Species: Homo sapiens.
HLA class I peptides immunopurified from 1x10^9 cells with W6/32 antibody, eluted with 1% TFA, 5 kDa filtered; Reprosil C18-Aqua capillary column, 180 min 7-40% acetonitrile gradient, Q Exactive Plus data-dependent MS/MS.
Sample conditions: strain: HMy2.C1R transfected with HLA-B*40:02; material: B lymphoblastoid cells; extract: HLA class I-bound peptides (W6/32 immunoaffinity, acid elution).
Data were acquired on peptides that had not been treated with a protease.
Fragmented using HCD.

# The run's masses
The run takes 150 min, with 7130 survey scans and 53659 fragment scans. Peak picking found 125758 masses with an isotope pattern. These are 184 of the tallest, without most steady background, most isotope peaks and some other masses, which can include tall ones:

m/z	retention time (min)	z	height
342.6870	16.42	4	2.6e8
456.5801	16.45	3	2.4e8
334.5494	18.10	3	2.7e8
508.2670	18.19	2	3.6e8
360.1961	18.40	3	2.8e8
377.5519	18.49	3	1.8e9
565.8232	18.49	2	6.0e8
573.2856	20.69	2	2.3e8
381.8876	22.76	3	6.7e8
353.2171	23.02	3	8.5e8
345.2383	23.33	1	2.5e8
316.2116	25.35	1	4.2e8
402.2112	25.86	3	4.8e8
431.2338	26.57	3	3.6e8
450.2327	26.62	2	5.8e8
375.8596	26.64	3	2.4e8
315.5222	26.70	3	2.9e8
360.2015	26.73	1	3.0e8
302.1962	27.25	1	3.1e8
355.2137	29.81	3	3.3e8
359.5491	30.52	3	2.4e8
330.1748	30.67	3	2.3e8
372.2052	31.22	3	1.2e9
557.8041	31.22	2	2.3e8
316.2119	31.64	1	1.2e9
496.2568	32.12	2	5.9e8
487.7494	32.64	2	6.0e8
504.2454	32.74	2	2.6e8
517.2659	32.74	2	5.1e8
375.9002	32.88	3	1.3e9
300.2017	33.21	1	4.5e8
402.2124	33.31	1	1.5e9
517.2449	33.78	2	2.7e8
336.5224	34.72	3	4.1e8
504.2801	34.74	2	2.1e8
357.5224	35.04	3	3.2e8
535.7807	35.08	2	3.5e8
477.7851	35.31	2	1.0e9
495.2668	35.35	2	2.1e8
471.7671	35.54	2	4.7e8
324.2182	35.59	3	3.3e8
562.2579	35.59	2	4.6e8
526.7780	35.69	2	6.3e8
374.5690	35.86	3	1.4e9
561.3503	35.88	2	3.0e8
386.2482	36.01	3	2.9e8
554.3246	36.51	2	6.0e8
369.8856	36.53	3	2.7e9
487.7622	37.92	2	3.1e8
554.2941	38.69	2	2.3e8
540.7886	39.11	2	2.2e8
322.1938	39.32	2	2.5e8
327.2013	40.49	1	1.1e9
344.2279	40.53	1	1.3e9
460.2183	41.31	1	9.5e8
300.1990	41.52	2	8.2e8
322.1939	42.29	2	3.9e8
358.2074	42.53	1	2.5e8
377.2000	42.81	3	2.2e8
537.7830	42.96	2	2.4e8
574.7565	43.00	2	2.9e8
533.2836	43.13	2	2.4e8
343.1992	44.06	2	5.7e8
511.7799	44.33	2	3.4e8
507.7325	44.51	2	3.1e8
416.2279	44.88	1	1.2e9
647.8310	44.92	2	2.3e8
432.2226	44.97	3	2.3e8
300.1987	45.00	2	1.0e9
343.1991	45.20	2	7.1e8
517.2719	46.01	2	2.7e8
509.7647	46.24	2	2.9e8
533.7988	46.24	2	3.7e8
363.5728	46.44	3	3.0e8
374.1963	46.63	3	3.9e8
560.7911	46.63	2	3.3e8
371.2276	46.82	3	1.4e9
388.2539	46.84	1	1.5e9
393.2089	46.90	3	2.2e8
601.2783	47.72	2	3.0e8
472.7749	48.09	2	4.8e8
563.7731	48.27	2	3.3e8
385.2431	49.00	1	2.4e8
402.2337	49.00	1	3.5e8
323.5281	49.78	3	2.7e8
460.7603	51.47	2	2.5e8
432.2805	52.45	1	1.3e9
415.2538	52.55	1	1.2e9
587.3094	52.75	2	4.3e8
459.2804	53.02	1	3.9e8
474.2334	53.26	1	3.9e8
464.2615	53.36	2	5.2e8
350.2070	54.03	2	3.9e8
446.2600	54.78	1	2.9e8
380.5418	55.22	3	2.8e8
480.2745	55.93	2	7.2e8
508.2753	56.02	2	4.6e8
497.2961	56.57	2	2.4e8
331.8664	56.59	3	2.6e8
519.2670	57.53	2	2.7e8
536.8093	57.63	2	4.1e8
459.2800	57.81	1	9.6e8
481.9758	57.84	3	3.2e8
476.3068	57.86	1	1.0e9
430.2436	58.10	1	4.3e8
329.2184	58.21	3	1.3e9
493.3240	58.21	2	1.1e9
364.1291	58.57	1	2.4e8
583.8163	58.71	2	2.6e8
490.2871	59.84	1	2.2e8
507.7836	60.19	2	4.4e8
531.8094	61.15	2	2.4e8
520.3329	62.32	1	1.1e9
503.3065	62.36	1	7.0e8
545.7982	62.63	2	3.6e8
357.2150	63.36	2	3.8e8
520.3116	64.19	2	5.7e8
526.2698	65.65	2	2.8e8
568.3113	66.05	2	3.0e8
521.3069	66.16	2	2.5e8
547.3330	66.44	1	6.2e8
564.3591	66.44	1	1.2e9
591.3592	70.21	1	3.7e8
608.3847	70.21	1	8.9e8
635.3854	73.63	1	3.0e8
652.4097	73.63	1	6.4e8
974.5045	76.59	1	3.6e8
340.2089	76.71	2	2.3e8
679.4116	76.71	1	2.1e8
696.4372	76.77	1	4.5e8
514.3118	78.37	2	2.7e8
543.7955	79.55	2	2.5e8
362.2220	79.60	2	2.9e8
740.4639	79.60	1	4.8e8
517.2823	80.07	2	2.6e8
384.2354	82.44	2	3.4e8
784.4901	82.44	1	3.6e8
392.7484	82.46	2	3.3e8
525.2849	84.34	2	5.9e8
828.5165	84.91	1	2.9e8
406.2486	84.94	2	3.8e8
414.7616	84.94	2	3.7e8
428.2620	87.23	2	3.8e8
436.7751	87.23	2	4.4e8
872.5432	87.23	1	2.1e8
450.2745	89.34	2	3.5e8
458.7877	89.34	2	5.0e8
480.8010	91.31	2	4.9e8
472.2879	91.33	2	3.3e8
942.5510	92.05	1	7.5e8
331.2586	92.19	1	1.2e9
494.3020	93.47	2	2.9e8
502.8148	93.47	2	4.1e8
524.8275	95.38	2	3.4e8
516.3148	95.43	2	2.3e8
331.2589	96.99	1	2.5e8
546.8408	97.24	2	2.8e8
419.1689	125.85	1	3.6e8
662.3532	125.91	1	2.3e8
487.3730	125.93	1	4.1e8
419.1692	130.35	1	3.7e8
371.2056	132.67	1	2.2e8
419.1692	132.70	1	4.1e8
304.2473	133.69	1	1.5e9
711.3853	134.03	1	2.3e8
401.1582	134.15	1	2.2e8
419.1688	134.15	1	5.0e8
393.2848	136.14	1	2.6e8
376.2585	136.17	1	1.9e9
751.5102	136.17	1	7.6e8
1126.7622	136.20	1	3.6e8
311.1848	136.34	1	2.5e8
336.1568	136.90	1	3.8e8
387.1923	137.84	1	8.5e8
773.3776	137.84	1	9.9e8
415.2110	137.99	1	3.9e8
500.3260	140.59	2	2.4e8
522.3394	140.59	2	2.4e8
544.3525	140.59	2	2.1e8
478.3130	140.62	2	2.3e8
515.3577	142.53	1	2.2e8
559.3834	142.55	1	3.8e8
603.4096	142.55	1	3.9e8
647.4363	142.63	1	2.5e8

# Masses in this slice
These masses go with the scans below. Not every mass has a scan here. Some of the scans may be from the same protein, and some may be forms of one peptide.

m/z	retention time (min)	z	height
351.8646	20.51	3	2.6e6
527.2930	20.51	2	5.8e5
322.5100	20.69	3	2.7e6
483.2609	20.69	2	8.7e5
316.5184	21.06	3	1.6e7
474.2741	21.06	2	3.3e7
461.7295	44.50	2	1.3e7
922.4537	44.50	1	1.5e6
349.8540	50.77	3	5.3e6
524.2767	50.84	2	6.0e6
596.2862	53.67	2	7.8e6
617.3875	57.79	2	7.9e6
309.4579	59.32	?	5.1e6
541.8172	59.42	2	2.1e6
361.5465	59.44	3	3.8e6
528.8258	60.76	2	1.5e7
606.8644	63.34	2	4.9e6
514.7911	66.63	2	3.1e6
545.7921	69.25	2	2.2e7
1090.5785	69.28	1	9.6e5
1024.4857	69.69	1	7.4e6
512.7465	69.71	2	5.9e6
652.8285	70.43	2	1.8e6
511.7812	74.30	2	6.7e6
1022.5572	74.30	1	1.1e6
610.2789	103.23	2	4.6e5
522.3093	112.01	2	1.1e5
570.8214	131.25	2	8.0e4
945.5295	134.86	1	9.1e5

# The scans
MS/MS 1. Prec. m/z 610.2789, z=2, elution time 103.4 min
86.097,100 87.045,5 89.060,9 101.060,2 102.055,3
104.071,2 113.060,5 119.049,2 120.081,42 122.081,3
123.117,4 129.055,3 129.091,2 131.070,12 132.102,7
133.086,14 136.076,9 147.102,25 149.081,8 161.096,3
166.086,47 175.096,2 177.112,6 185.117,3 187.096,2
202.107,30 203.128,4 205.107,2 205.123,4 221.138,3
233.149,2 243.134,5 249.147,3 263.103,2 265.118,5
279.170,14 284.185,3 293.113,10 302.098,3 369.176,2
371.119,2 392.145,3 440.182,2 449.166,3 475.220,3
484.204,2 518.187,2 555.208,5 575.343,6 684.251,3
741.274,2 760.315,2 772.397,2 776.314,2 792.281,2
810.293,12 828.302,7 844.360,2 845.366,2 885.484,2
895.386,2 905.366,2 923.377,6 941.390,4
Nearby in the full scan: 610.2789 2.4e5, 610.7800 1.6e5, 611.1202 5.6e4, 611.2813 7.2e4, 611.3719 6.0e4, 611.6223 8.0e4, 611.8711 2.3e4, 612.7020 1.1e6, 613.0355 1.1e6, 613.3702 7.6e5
Labelled peaks: 86.097 -> immonium L/I | 166.086 -> y1 | 120.081 -> immonium F | 279.170 -> y2 | 810.293 -> b7-H2O | 293.113 -> b2 | 136.076 -> immonium Y | 828.302 -> b7 | 923.377 -> b8-H2O | 265.118 -> a2 | 555.208 -> b4 | 941.390 -> b8 | 449.166 -> internal FDEG | 102.055 -> immonium E | 392.145 -> internal EFD | 684.251 -> b5 | 302.098 -> internal DEG | 741.274 -> b6 | 440.182 -> b3 | 263.103 -> internal FD
Peptide: YEFDEGSIIF [99%]
Source protein: ATP synthase F(1) complex subunit gamma, mitochondrial (ATP5F1C, P36542)

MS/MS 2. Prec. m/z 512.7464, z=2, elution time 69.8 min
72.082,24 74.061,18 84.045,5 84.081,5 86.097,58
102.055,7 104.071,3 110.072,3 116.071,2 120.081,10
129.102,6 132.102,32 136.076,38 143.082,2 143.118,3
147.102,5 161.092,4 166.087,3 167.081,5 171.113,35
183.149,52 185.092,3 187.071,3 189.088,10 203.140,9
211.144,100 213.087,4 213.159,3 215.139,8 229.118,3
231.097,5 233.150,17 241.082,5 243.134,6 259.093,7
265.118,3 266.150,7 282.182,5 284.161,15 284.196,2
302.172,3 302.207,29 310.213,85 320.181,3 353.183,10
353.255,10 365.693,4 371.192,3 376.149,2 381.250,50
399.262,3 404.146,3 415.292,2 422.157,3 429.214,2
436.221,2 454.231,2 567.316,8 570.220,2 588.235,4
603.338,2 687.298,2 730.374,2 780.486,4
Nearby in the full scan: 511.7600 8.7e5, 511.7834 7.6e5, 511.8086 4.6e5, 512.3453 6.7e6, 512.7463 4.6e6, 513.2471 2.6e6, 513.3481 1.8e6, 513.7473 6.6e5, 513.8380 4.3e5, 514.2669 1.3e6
Labelled peaks: 86.097 -> immonium L/I | 136.076 -> immonium Y | 132.102 -> y1 | 72.082 -> immonium V | 74.061 -> immonium T | 233.150 -> y2 | 284.161 -> internal PSV | 215.139 -> y2-H2O | 102.055 -> a1 | 259.093 -> b2 | 266.150 -> internal PSV-H2O | 241.082 -> b2-H2O | 84.045 -> immonium E-H2O | 231.097 -> a2 | 588.235 -> b5-H2O | 371.192 -> internal PSVS | 302.172 -> y3-H2O | 422.157 -> b3 | 404.146 -> b3-H2O | 320.181 -> y3 | 603.338 -> y6 | 687.298 -> b6-H2O
Peptide: EEYPSVSTL [99%]
Source protein: Zinc finger and BTB domain-containing protein 11 (ZBTB11, O95625)

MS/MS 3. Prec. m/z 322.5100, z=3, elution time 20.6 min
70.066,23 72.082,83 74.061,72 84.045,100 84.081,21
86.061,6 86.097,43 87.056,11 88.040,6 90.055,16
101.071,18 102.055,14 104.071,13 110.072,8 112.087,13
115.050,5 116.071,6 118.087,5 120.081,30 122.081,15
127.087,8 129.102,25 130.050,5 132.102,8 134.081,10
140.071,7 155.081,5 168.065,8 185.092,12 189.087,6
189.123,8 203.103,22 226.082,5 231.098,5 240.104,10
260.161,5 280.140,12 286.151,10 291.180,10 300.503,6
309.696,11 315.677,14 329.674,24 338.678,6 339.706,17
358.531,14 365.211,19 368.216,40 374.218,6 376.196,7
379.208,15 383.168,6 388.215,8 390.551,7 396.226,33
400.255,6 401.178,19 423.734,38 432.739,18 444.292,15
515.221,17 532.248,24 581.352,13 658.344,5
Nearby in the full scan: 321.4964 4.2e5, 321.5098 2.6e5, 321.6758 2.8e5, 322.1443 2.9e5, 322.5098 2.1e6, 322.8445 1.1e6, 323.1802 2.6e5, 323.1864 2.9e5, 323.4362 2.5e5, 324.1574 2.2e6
Labelled peaks: 84.045 -> immonium E-H2O | 72.082 -> immonium V | 74.061 -> a1 | 368.216 -> y7²⁺ | 423.734 -> y8-H2O²⁺ | 70.066 -> immonium P | 203.103 -> a2 | 432.739 -> y8²⁺ | 339.706 -> y6²⁺ | 90.055 -> y1 | 444.292 -> y4 | 102.055 -> immonium E | 581.352 -> y5 | 112.087 -> immonium R-NH3 | 291.180 -> y5²⁺ | 189.123 -> y2 | 110.072 -> immonium H | 231.098 -> b2
Peptide: TEGPHRVVA [99%]
Source protein: Tudor-interacting repair regulator protein (NUDT16L1, Q9BRJ7)

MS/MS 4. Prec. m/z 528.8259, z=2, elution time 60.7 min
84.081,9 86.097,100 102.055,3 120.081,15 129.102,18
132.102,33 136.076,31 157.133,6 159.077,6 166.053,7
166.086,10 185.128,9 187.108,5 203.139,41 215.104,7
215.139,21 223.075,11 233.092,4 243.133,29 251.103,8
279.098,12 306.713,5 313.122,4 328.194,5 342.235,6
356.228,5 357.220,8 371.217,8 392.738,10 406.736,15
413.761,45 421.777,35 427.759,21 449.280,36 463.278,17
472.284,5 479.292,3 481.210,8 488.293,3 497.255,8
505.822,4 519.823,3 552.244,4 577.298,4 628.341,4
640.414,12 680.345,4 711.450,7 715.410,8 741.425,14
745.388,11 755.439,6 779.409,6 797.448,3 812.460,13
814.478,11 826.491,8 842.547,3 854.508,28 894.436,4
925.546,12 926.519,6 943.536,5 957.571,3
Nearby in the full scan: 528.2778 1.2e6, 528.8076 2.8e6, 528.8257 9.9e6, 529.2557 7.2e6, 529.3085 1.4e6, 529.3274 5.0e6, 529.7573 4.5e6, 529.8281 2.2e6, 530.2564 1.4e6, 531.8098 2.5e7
Labelled peaks: 86.097 -> immonium L/I | 203.139 -> y2 | 421.777 -> y7²⁺ | 132.102 -> y1 | 243.133 -> internal EL | 854.508 -> b7 | 215.139 -> internal EL-CO | 427.759 -> b7²⁺ | 463.278 -> b8²⁺ | 741.425 -> b6 | 925.546 -> b8 | 185.128 -> y2-H2O | 84.081 -> immonium K-NH3 | 371.217 -> b6²⁺ | 215.104 -> b2 | 187.108 -> a2 | 628.341 -> b5 | 479.292 -> y8²⁺ | 957.571 -> y8 | 102.055 -> immonium E | 842.547 -> y7 | 519.823 -> p-H2O²⁺
Peptide: VDKRELIAL [99%]
Source protein: Activating signal cointegrator 1 complex subunit 3 (ASCC3, Q8N3C0)
Likely interfering peptide: YDVKAPAM(+15.99)F/2 at m/z 529.26, with 166.086 -> y1 | 279.098 -> b2 | 313.122 -> y2 | 481.210 -> y4 | 577.298 -> b5 | 680.345 -> y6 | 745.388 -> b7 | 779.409 -> y7 | 894.436 -> y8

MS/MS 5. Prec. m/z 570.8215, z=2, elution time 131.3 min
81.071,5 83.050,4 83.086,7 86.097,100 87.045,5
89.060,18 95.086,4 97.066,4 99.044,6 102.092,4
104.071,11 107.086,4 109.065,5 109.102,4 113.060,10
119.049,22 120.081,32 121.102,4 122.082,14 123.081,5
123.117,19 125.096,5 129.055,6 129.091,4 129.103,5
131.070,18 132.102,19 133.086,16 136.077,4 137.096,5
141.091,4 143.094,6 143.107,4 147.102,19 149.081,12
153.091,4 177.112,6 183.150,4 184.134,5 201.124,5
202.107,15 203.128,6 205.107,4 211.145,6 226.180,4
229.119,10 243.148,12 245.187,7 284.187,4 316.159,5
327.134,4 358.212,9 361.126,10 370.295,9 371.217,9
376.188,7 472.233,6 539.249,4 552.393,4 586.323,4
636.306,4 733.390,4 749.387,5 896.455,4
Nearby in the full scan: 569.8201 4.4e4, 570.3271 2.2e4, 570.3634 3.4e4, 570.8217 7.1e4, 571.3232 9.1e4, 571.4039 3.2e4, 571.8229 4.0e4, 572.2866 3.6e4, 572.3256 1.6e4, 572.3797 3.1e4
Labelled peaks: 86.097 -> immonium L/I | 120.081 -> immonium F | 132.102 -> y1 | 229.119 -> b2 | 358.212 -> internal PIF | 245.187 -> y2 | 376.188 -> b3 | 749.387 -> b6 | 201.124 -> a2 | 539.249 -> b4 | 636.306 -> b5 | 896.455 -> b7 | 136.077 -> immonium Y
Peptide: VEFYPIFII [99%]
Source protein: Microsomal glutathione S-transferase 2 (MGST2, Q99735)

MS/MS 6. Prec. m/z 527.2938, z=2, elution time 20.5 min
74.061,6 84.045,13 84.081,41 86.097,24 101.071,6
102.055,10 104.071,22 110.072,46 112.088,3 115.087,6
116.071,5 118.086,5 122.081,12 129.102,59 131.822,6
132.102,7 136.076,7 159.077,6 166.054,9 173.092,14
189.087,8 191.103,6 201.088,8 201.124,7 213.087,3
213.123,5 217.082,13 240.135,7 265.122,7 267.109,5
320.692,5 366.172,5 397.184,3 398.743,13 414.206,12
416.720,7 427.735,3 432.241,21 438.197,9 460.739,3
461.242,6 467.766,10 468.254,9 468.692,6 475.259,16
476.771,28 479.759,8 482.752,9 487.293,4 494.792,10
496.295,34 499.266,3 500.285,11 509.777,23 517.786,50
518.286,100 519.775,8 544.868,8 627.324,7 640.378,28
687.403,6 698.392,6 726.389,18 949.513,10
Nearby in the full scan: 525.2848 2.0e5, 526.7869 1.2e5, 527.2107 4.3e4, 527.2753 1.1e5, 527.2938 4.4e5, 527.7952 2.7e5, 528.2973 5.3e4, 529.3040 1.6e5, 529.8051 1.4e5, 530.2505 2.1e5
Labelled peaks: 518.286 -> p-H2O²⁺ | 640.378 -> y6 | 432.241 -> b7²⁺ | 173.092 -> y2-H2O | 398.743 -> y7²⁺ | 84.045 -> immonium E-H2O | 414.206 -> b3 | 102.055 -> y1-H2O | 467.766 -> b8²⁺ | 101.071 -> a1 | 74.061 -> immonium T | 191.103 -> y2 | 320.692 -> y6²⁺ | 397.184 -> b3-NH3 | 112.088 -> immonium R-NH3
Peptide: QERPPVRAT [95%]
Source protein: Cyclic GMP-AMP synthase (CGAS, Q8N884)

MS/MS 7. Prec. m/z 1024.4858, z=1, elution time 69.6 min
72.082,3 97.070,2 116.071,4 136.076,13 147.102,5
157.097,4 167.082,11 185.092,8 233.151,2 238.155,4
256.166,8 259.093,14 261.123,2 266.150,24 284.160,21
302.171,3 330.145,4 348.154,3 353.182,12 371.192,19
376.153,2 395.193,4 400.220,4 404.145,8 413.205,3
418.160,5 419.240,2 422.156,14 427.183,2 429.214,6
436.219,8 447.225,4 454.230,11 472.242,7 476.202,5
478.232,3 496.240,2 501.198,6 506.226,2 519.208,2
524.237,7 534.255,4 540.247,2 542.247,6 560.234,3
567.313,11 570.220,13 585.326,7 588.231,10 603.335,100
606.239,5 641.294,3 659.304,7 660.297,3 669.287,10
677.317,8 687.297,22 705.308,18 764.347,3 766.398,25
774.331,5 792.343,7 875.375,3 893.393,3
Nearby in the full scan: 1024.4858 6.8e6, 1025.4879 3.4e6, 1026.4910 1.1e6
The same neutral mass as scan 2, at another charge and at about the same time. Shared peaks include that scan's b2, b3, y2 and y6.
Labelled peaks: 603.335 -> y6 | 766.398 -> y7 | 266.150 -> internal PSV-H2O | 687.297 -> b6-H2O | 284.160 -> internal PSV | 371.192 -> internal PSVS | 705.308 -> b6 | 422.156 -> b3 | 259.093 -> b2 | 136.076 -> immonium Y | 167.082 -> internal PS-H2O | 588.231 -> b5-H2O | 185.092 -> internal PS | 677.317 -> a6 | 792.343 -> b7 | 472.242 -> internal PSVST | 585.326 -> y6-H2O | 501.198 -> b4-H2O | 774.331 -> b7-H2O | 606.239 -> b5 | 447.225 -> internal YPSV | 330.145 -> internal YPS-H2O | 157.097 -> internal PS-CO | 348.154 -> internal YPS | 72.082 -> immonium V | 875.375 -> b8-H2O | 893.393 -> b8 | 764.347 -> a7 | 302.171 -> y3-H2O | 261.123 -> internal YP | 233.151 -> y2 | 519.208 -> b4
Peptide: EEYPSVSTL [99%]
Source protein: Zinc finger and BTB domain-containing protein 11 (ZBTB11, O95625)

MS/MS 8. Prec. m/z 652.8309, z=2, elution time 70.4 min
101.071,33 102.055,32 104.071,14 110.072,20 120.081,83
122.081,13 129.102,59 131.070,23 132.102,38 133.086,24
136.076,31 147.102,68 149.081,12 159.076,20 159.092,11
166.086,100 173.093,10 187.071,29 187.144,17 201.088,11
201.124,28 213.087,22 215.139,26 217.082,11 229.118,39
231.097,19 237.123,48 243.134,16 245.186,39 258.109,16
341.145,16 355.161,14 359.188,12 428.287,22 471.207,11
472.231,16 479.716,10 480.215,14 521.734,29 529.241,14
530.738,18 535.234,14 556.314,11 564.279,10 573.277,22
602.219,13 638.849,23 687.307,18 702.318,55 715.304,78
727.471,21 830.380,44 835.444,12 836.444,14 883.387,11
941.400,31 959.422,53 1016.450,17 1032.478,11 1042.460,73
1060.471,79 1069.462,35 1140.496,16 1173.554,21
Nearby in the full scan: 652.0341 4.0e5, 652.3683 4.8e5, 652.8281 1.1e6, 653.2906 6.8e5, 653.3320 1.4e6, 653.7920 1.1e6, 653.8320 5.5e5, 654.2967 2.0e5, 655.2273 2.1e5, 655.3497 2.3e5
Labelled peaks: 1060.471 -> b8 | 1042.460 -> b8-H2O | 702.318 -> b5 | 959.422 -> b7 | 830.380 -> b6 | 245.186 -> y2 | 132.102 -> y1 | 101.071 -> immonium Q | 102.055 -> immonium E | 521.734 -> b8-H2O²⁺ | 573.277 -> b4 | 1173.554 -> b9 | 530.738 -> b8²⁺ | 472.231 -> b3 | 480.215 -> b7²⁺ | 1032.478 -> a8 | 471.207 -> b7-H2O²⁺ | 159.092 -> immonium W
Peptide: REWTEQETLL [99%]
Source protein: SWI/SNF complex subunit SMARCC1 (SMARCC1, Q92922) (or a close relative)

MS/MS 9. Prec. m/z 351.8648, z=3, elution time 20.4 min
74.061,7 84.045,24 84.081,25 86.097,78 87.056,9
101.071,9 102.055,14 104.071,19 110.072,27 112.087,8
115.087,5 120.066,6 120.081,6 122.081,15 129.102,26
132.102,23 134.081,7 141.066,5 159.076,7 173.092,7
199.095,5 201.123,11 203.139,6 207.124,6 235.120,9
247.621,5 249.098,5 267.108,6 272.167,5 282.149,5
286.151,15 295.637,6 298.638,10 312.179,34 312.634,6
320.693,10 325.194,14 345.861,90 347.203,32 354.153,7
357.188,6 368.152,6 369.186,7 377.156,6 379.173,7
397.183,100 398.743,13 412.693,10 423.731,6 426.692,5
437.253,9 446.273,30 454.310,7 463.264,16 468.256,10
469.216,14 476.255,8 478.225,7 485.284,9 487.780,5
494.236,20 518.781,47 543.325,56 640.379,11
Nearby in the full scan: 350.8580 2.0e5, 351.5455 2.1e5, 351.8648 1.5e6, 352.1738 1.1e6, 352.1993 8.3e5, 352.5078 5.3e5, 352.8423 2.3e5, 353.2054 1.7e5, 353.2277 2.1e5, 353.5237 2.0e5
Same neutral mass as scan 6, at another charge and at about the same time. Shared peaks include that scan's y6, y6²⁺ and y7²⁺.
Labelled peaks: 397.183 -> b3-NH3 | 345.861 -> p-H2O³⁺ | 543.325 -> y5 | 312.179 -> y6-NH3²⁺ | 347.203 -> y3 | 446.273 -> y4 | 84.045 -> immonium E-H2O | 494.236 -> b4-NH3 | 463.264 -> y8²⁺ | 286.151 -> internal ER | 102.055 -> y1-H2O | 398.743 -> y7²⁺ | 640.379 -> y6 | 320.693 -> y6²⁺ | 101.071 -> a1 | 112.087 -> immonium R-NH3 | 74.061 -> immonium T | 173.092 -> y2-H2O | 423.731 -> b7-NH3²⁺ | 120.066 -> y1 | 199.095 -> b3-NH3²⁺ | 272.167 -> y5²⁺ | 247.621 -> b4-NH3²⁺
Peptide: QERPPVRAT [99%]
Source protein: Cyclic GMP-AMP synthase (CGAS, Q8N884)

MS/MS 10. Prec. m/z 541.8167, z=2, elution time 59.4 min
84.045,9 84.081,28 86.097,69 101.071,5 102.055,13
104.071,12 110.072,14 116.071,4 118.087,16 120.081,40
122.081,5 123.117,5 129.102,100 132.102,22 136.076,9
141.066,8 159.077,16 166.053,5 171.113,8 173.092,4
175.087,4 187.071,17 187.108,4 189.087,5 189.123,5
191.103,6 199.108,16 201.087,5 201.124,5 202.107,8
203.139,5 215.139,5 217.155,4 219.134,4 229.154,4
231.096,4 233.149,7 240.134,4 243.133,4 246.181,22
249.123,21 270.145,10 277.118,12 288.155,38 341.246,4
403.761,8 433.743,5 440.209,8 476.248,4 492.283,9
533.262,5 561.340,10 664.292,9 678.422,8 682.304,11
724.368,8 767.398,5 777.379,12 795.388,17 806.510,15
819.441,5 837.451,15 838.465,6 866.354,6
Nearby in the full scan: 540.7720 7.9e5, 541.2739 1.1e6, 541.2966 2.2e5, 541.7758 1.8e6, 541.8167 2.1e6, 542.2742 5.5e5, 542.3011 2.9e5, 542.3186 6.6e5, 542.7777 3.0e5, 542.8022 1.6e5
Labelled peaks: 86.097 -> immonium L/I | 120.081 -> immonium F | 84.081 -> immonium K-NH3 | 246.181 -> y2 | 249.123 -> a2 | 118.087 -> y1 | 837.451 -> b7 | 806.510 -> y7 | 102.055 -> immonium E | 277.118 -> b2 | 84.045 -> immonium E-H2O | 724.368 -> b6 | 678.422 -> y6 | 403.761 -> y7²⁺ | 819.441 -> b7-H2O | 476.248 -> b4 | 229.154 -> y2-NH3
Peptide: FEKATFIKV [99%]
Source protein: Nucleolin (NCL, P19338)

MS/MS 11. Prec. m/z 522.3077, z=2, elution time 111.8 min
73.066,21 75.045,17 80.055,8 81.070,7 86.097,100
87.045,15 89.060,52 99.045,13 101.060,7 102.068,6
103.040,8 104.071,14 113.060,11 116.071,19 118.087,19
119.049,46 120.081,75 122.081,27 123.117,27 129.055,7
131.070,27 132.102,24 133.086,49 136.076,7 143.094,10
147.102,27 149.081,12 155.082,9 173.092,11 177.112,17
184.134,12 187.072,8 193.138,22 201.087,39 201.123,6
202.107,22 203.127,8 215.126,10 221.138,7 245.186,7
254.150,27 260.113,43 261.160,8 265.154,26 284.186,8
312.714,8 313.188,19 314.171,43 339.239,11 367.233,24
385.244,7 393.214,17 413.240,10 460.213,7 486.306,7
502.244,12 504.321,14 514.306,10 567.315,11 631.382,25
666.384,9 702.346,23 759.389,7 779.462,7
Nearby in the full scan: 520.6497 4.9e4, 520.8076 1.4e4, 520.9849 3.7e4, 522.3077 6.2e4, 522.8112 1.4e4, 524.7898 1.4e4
Labelled peaks: 86.097 -> immonium L/I | 120.081 -> immonium F | 314.171 -> b3 | 201.087 -> b2 | 254.150 -> internal VPG | 265.154 -> y2 | 631.382 -> y6 | 367.233 -> internal LVPG | 118.087 -> y1 | 567.315 -> b6 | 173.092 -> a2 | 514.306 -> internal PGVLF | 413.240 -> b4 | 666.384 -> b7 | 385.244 -> a4 | 779.462 -> b8
Peptide: AELVPGVLFV [90%]
Source protein: RuvB-like 1 (RUVBL1, Q9Y265)

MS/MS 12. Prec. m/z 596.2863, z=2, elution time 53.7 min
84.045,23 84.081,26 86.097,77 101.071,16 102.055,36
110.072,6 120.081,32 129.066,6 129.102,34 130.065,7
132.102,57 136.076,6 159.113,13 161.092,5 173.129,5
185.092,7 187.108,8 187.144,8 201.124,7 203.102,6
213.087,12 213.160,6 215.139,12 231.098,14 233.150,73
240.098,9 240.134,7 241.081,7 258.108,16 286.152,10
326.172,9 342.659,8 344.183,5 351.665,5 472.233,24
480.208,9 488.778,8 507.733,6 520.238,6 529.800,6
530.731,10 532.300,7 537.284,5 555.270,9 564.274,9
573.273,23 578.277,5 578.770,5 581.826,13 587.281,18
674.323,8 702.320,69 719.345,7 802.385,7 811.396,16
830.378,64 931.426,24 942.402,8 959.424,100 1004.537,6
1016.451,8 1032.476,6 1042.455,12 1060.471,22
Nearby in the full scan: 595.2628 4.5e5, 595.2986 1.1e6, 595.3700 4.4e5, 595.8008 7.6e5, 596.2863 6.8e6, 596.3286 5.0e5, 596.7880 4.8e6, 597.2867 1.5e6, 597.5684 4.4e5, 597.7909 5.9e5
Relative to scan 8, the neutral mass is about 113.09 Da lighter. The peaks in common include scan 8's b4, b5, b6, b7, b7²⁺, b8, b8²⁺ and y1.
Labelled peaks: 959.424 -> b7 | 86.097 -> immonium L/I | 233.150 -> y2 | 702.320 -> b5 | 830.378 -> b6 | 132.102 -> y1 | 102.055 -> immonium E | 931.426 -> a7 | 472.233 -> b3 | 84.045 -> immonium E-H2O | 573.273 -> b4 | 1060.471 -> b8 | 587.281 -> p-H2O²⁺ | 258.108 -> internal EQ | 101.071 -> immonium Q | 231.098 -> internal TE | 1042.455 -> b8-H2O | 213.087 -> internal TE-H2O | 215.139 -> y2-H2O | 530.731 -> b8²⁺ | 286.152 -> b2 | 555.270 -> b4-H2O | 240.098 -> internal EQ-H2O | 480.208 -> b7²⁺ | 342.659 -> b5-H2O²⁺ | 942.402 -> b7-NH3 | 674.323 -> a5 | 802.385 -> a6 | 203.102 -> internal TE-CO | 1032.476 -> a8 | 351.665 -> b5²⁺ | 344.183 -> y3-H2O
Peptide: REWTEQETL [99%]
Source protein: SWI/SNF complex subunit SMARCC1 (SMARCC1, Q92922) (or a close relative)

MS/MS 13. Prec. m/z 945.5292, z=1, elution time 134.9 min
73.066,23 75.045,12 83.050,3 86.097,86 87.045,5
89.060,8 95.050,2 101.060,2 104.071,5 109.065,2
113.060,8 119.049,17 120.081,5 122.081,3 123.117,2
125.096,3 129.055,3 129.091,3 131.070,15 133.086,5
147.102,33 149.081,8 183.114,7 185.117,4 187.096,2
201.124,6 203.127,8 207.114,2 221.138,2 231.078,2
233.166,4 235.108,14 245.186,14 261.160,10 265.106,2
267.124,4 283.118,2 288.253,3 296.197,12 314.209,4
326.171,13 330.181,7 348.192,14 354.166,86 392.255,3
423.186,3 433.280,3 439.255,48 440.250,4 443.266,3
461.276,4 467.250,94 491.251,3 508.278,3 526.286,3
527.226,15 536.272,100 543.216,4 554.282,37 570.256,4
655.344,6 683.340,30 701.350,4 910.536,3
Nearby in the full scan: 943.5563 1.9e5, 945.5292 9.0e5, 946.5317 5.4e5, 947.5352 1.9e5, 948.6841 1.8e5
Labelled peaks: 536.272 -> b5-H2O | 467.250 -> b4 | 86.097 -> immonium L/I | 354.166 -> b3 | 439.255 -> a4 | 554.282 -> b5 | 683.340 -> b6-H2O | 348.192 -> internal LSF | 235.108 -> internal SF | 245.186 -> y2 | 326.171 -> a3 | 296.197 -> internal LLS-H2O | 261.160 -> internal FL | 183.114 -> internal LS-H2O | 330.181 -> internal LSF-H2O | 201.124 -> internal LS | 120.081 -> immonium F | 233.166 -> internal FL-CO | 314.209 -> internal LLS | 701.350 -> b6 | 461.276 -> y4-H2O | 526.286 -> a5 | 392.255 -> y3 | 207.114 -> internal SF-CO
Peptide: (-17.03)-QELLSFLL [99%]
Source protein: Ubiquitin carboxyl-terminal hydrolase 11 (USP11, P51784)

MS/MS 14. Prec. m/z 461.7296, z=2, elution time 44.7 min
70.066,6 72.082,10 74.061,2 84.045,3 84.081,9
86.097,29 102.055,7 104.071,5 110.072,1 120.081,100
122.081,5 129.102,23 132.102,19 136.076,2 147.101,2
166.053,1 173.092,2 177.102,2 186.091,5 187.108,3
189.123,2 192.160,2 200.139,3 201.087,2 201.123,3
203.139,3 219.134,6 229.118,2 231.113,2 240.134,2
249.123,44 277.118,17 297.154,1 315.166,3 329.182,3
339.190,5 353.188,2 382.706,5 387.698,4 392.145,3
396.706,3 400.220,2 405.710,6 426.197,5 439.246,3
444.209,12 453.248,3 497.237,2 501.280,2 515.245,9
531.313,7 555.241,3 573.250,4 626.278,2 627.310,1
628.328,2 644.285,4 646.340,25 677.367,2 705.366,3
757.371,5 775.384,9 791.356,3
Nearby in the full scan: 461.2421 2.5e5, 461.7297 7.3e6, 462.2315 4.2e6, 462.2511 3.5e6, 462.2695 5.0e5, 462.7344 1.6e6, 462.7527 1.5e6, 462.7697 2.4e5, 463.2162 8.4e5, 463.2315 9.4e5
Labelled peaks: 120.081 -> immonium F | 249.123 -> a2 | 86.097 -> immonium L/I | 646.340 -> y6 | 132.102 -> y1 | 277.118 -> b2 | 444.209 -> internal EDAK | 775.384 -> y7 | 84.081 -> immonium K-NH3 | 531.313 -> y5 | 102.055 -> immonium E | 757.371 -> y7-H2O | 315.166 -> internal DAK | 392.145 -> b3 | 791.356 -> b7 | 329.182 -> internal AKE | 200.139 -> internal AK | 84.045 -> immonium E-H2O | 203.139 -> y2 | 628.328 -> y6-H2O | 173.092 -> internal EA-CO | 400.220 -> internal AKEA | 201.087 -> internal EA
Peptide: FEDAKEAL [99%]
Source protein: Nucleolin (NCL, P19338)

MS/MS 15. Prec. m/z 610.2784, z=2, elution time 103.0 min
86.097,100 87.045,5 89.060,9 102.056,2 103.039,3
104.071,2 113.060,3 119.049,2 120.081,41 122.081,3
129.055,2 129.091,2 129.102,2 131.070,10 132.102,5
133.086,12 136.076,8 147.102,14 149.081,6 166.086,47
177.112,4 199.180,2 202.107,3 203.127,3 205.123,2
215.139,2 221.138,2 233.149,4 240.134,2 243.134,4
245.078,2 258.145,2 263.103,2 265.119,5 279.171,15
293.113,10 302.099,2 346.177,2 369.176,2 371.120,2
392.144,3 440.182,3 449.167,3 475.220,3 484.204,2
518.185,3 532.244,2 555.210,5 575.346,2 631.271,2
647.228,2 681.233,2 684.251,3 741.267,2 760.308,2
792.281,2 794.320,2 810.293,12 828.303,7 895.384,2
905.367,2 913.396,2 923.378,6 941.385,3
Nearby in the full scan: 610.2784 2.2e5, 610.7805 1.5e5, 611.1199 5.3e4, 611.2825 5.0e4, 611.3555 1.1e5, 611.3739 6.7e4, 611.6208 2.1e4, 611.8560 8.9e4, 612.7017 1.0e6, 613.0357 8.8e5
Same precursor as scan 1 and at about the same time. Recurring here: that scan's b3, b4, b5, b6, b7, b8, y1 and y2.
Labelled peaks: 86.097 -> immonium L/I | 166.086 -> y1 | 120.081 -> immonium F | 279.171 -> y2 | 810.293 -> b7-H2O | 293.113 -> b2 | 136.076 -> immonium Y | 828.303 -> b7 | 923.378 -> b8-H2O | 265.119 -> a2 | 555.210 -> b4 | 392.144 -> internal EFD | 941.385 -> b8 | 449.167 -> internal FDEG | 684.251 -> b5 | 440.182 -> b3 | 302.099 -> internal DEG | 913.396 -> a8 | 741.267 -> b6 | 240.134 -> internal GSI-H2O | 102.056 -> immonium E | 245.078 -> internal DE | 263.103 -> internal FD | 258.145 -> internal GSI
Peptide: YEFDEGSIIF [99%]
Source protein: ATP synthase F(1) complex subunit gamma, mitochondrial (ATP5F1C, P36542)

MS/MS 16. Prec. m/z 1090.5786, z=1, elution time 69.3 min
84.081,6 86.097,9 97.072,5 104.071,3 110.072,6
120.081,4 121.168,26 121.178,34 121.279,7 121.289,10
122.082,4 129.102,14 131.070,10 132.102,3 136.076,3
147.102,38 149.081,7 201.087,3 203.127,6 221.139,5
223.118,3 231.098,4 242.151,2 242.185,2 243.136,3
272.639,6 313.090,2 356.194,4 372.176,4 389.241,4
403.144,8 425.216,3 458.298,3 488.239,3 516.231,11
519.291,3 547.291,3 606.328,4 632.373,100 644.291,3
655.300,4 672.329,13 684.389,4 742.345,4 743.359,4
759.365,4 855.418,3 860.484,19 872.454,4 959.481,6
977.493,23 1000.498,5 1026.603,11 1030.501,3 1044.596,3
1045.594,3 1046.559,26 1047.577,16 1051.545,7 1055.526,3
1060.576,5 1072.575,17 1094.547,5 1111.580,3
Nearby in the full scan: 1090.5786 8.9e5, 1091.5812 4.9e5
Labelled peaks: 632.373 -> y6 | 860.484 -> y8 | 672.329 -> b6 | 516.231 -> b5 | 86.097 -> immonium L/I | 959.481 -> b9 | 655.300 -> b6-NH3 | 759.365 -> b7 | 872.454 -> b8 | 231.098 -> b2 | 742.345 -> b7-NH3 | 488.239 -> a5 | 855.418 -> b8-NH3 | 132.102 -> y1
Peptide: TEIDGRSISL [99%]
Source protein: Nucleolin (NCL, P19338)

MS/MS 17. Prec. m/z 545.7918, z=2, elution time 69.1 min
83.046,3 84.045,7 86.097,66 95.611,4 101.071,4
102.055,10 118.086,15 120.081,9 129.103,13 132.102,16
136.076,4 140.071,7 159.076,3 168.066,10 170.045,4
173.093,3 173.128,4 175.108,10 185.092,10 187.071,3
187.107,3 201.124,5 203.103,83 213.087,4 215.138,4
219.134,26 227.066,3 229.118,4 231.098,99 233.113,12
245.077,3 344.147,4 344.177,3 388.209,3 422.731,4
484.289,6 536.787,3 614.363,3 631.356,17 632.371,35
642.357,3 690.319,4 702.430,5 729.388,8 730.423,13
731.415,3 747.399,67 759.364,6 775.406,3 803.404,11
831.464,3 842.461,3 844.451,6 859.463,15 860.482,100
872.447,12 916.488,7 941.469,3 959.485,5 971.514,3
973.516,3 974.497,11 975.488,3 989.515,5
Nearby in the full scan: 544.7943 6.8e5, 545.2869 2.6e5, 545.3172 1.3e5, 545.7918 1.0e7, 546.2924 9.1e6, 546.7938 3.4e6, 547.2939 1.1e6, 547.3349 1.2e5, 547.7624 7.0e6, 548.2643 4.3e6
The same neutral mass as scan 16, in a different charge state and at about the same time. Recurring here: scan 16's b2, b7, b8, b9, y1, y6 and y8.
Labelled peaks: 860.482 -> y8 | 231.098 -> b2 | 203.103 -> a2 | 747.399 -> y7 | 86.097 -> immonium L/I | 632.371 -> y6 | 219.134 -> y2 | 132.102 -> y1 | 872.447 -> b8 | 102.055 -> immonium E | 729.388 -> y7-H2O | 84.045 -> immonium E-H2O | 844.451 -> a8 | 759.364 -> b7 | 959.485 -> b9 | 201.124 -> y2-H2O | 213.087 -> b2-H2O | 229.118 -> internal ID | 344.177 -> b3 | 614.363 -> y6-H2O | 536.787 -> p-H2O²⁺ | 941.469 -> b9-H2O | 971.514 -> y9-H2O
Peptide: TEIDGRSISL [99%]
Source protein: Nucleolin (NCL, P19338)
Likely interfering peptide: REVVFVEDV/2 at m/z 546.29, with 118.086 -> y1 | 233.113 -> y2 | 484.289 -> b4 | 631.356 -> b5 | 730.423 -> b6 | 859.463 -> b7 | 974.497 -> b8

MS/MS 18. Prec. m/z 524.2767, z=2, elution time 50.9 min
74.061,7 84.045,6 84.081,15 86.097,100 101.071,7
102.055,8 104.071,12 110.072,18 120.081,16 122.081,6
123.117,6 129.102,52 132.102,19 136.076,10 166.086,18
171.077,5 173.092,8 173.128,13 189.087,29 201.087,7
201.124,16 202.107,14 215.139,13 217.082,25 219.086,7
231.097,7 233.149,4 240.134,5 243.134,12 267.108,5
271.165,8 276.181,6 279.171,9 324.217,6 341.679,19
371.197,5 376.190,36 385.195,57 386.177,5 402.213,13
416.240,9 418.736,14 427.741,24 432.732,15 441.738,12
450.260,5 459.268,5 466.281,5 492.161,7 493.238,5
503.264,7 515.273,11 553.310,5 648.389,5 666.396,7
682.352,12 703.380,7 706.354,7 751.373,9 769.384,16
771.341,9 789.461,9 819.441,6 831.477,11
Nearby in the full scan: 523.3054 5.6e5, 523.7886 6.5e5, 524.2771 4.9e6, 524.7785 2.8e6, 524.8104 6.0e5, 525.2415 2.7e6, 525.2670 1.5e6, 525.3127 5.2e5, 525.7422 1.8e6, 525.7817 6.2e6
Labelled peaks: 86.097 -> immonium L/I | 385.195 -> b7²⁺ | 376.190 -> b7-H2O²⁺ | 189.087 -> a2 | 217.082 -> b2 | 341.679 -> b6²⁺ | 166.086 -> y1 | 110.072 -> immonium H | 769.384 -> b7 | 120.081 -> immonium F | 201.124 -> internal SI | 432.732 -> b8-H2O²⁺ | 84.081 -> immonium K-NH3 | 173.128 -> internal SI-CO | 682.352 -> b6 | 441.738 -> b8²⁺ | 515.273 -> p-H2O²⁺ | 831.477 -> y7 | 751.373 -> b7-H2O | 279.171 -> y2 | 416.240 -> y7²⁺ | 102.055 -> immonium E | 503.264 -> y4 | 703.380 -> y6 | 84.045 -> immonium E-H2O | 466.281 -> internal KSIH
Peptide: SEKSIHSIF [99%]
Source protein: Rho-related GTP-binding protein Rho6 (RND1, Q92730)

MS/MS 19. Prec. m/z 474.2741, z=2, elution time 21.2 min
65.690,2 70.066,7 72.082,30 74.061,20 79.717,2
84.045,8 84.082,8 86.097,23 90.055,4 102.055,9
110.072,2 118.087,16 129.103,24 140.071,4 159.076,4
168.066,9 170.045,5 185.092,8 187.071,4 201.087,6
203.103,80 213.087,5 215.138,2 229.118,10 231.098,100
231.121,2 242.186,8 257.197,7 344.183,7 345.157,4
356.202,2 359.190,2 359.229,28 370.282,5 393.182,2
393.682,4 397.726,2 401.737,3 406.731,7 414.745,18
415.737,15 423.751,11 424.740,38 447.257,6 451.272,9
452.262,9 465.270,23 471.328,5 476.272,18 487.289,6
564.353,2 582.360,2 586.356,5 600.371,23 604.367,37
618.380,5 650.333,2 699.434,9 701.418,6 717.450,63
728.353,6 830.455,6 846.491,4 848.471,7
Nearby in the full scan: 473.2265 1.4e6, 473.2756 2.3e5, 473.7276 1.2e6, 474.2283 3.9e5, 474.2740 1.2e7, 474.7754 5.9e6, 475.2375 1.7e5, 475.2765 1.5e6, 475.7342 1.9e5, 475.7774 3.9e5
Labelled peaks: 231.098 -> b2 | 203.103 -> a2 | 717.450 -> y6 | 604.367 -> y5 | 72.082 -> immonium V | 359.229 -> y6²⁺ | 86.097 -> immonium L/I | 600.371 -> b5 | 465.270 -> p-H2O²⁺ | 74.061 -> a1 | 414.745 -> y7-H2O²⁺ | 476.272 -> y4 | 118.087 -> y1 | 415.737 -> b7²⁺ | 423.751 -> y7²⁺ | 229.118 -> y2-H2O | 102.055 -> immonium E | 699.434 -> y6-H2O | 242.186 -> internal IK | 84.045 -> immonium E-H2O | 84.082 -> immonium K-NH3 | 257.197 -> internal KK | 406.731 -> b7-H2O²⁺ | 344.183 -> b3 | 830.455 -> b7 | 487.289 -> internal KKTE | 701.418 -> b6 | 370.282 -> internal IKK | 471.328 -> internal IKKT | 586.356 -> y5-H2O | 213.087 -> b2-H2O | 846.491 -> y7 | 582.360 -> b5-H2O | 359.190 -> internal KTE
Peptide: TEIKKTEV [99%]
Source protein: RuvB-like 1 (RUVBL1, Q9Y265)

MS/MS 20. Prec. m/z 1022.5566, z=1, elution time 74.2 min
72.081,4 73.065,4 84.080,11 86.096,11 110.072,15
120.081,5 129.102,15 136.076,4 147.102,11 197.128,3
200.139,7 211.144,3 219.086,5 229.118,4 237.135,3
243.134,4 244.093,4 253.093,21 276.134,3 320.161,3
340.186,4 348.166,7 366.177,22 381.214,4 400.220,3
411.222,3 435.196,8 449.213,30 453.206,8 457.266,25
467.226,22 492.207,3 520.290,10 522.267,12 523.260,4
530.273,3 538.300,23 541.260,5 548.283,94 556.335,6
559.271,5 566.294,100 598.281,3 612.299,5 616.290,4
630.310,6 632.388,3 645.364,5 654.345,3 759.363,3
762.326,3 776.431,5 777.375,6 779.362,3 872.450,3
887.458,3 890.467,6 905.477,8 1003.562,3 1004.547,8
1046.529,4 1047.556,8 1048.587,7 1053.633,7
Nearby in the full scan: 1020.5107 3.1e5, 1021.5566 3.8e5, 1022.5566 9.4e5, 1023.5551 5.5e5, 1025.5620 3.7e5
Labelled peaks: 566.294 -> b5 | 548.283 -> b5-H2O | 449.213 -> b4-H2O | 457.266 -> y4 | 538.300 -> a5 | 366.177 -> b3 | 467.226 -> b4 | 253.093 -> b2 | 110.072 -> immonium H | 86.096 -> immonium L/I | 1004.547 -> p-H2O | 905.477 -> b8 | 556.335 -> y5 | 776.431 -> b7 | 72.081 -> immonium V | 340.186 -> internal PLE | 243.134 -> internal LE | 229.118 -> y2-H2O | 211.144 -> internal PL | 197.128 -> internal VP | 887.458 -> b8-H2O
Peptide: HDITVPLEV [99%]
Source protein: Mediator of RNA polymerase II transcription subunit 10 (MED10, Q9BTT4)

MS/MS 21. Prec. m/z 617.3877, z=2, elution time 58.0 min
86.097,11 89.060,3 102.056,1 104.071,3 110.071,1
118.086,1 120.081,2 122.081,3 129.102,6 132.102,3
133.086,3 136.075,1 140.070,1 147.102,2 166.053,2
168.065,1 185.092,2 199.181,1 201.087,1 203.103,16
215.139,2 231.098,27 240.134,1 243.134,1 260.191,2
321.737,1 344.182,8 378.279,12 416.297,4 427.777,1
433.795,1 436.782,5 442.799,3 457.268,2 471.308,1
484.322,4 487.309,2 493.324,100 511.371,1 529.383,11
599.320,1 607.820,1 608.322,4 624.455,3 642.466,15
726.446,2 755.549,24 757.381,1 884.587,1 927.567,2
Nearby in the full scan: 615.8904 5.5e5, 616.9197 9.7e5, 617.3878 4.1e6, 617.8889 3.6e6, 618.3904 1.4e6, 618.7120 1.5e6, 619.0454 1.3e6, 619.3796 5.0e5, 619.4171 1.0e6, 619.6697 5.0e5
Labelled peaks: no assignments
Peptide: unknown

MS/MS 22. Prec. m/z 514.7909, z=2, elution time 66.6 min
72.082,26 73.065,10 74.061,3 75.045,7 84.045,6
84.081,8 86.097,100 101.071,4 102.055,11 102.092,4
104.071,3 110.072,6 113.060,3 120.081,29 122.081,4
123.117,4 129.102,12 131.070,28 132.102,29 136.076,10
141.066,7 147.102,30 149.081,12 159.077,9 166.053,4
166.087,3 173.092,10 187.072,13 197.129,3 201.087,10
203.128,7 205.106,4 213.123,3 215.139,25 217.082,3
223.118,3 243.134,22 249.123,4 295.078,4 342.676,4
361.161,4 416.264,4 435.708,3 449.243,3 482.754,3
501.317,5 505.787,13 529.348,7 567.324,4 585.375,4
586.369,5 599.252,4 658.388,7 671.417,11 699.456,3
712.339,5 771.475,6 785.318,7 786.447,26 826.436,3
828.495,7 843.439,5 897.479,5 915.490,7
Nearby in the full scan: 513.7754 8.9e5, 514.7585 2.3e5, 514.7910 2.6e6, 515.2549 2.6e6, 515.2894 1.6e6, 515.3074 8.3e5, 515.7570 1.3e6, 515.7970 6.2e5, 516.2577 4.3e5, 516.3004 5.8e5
Labelled peaks: 86.097 -> immonium L/I | 132.102 -> y1 | 72.082 -> immonium V | 786.447 -> y7 | 215.139 -> a2 | 243.134 -> b2 | 505.787 -> p-H2O²⁺ | 102.055 -> immonium E | 671.417 -> y6 | 915.490 -> y8 | 84.045 -> immonium E-H2O | 501.317 -> y4 | 897.479 -> b8 | 449.243 -> b8²⁺
Peptide: LEDGLNRVL [99%]
Source protein: Tudor-interacting repair regulator protein (NUDT16L1, Q9BRJ7)

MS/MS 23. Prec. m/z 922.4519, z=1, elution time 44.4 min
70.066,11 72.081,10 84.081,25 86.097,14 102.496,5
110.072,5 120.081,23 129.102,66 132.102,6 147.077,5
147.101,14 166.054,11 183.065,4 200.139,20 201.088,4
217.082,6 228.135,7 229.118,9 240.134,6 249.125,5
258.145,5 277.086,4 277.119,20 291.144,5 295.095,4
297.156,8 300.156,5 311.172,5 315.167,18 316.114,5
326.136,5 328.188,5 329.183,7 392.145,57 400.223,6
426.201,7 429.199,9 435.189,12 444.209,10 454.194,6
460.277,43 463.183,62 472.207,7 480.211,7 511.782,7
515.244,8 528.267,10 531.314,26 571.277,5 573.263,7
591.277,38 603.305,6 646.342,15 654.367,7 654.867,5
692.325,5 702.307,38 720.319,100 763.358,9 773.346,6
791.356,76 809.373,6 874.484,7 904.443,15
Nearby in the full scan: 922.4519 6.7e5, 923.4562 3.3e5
The same neutral mass as scan 14, in a different charge state and at about the same time. Shared peaks include scan 14's b2, b3, b7, y1, y5 and y6.
Labelled peaks: 720.319 -> b6 | 791.356 -> b7 | 463.183 -> b4 | 392.145 -> b3 | 460.277 -> y4 | 702.307 -> b6-H2O | 591.277 -> b5 | 531.314 -> y5 | 84.081 -> immonium K-NH3 | 120.081 -> immonium F | 277.119 -> b2 | 200.139 -> internal AK | 315.167 -> internal DAK | 646.342 -> y6 | 904.443 -> p-H2O | 86.097 -> immonium L/I | 435.189 -> a4 | 444.209 -> internal EDAK | 763.358 -> a7 | 573.263 -> b5-H2O | 329.183 -> internal AKE | 773.346 -> b7-H2O | 132.102 -> y1 | 240.134 -> internal KE-H2O | 316.114 -> internal EDA | 249.125 -> a2 | 692.325 -> a6 | 311.172 -> internal AKE-H2O | 258.145 -> internal KE | 201.088 -> internal EA
Peptide: FEDAKEAL [99%]
Source protein: Nucleolin (NCL, P19338)

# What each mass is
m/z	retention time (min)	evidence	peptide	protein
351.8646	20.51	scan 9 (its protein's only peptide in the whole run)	QERPPVRAT	CGAS (rests on one peptide)
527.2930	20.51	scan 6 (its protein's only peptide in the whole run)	QERPPVRAT	CGAS (rests on one peptide)
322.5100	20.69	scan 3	TEGPHRVVA	NUDT16L1
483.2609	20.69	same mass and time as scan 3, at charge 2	TEGPHRVVA	NUDT16L1
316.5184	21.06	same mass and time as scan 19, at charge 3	TEIKKTEV	RUVBL1
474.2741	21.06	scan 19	TEIKKTEV	RUVBL1
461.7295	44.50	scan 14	FEDAKEAL	NCL
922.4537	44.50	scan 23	FEDAKEAL	NCL
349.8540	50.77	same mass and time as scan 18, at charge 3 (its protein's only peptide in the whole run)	SEKSIHSIF	RND1 (rests on one peptide)
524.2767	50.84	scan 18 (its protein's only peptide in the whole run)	SEKSIHSIF	RND1 (rests on one peptide)
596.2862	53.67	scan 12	REWTEQETL	SMARCC1 (or a close relative)
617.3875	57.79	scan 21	unknown	-
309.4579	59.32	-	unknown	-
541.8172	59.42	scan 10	FEKATFIKV	NCL
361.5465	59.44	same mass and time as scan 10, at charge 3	FEKATFIKV	NCL
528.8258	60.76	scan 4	VDKRELIAL	ASCC3
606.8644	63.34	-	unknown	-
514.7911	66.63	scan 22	LEDGLNRVL	NUDT16L1
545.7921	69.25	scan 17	TEIDGRSISL	NCL
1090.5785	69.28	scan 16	TEIDGRSISL	NCL
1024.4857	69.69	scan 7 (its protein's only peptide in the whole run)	EEYPSVSTL	ZBTB11 (rests on one peptide)
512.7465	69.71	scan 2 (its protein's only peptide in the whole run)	EEYPSVSTL	ZBTB11 (rests on one peptide)
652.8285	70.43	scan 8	REWTEQETLL	SMARCC1 (or a close relative)
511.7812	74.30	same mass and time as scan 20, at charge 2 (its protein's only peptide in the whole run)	HDITVPLEV	MED10 (rests on one peptide)
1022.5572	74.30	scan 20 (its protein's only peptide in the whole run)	HDITVPLEV	MED10 (rests on one peptide)
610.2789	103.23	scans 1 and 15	YEFDEGSIIF	ATP5F1C
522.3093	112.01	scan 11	AELVPGVLFV	RUVBL1
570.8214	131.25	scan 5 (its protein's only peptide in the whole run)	VEFYPIFII	MGST2 (rests on one peptide)
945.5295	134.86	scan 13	(-17.03)-QELLSFLL	USP11

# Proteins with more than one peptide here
- Scans 3 and 22: 2 peptides of Tudor-interacting repair regulator protein (NUDT16L1, Q9BRJ7). These scans cover residues 74-82 and 102-110 of its 211 residues.
- Scans 8 and 12: 2 peptides of SWI/SNF complex subunit SMARCC1 (SMARCC1, Q92922). These scans cover residues 621-630 of its 1105 residues. Each could also come from a close relative.
- Scans 10, 14, 16, 17 and 23: 3 peptides of Nucleolin (NCL, P19338). These scans cover residues 452-461, 506-514 and 533-540 of its 710 residues.
- Scans 11 and 19: 2 peptides of RuvB-like 1 (RUVBL1, Q9Y265). These scans cover residues 104-111 and 292-301 of its 456 residues.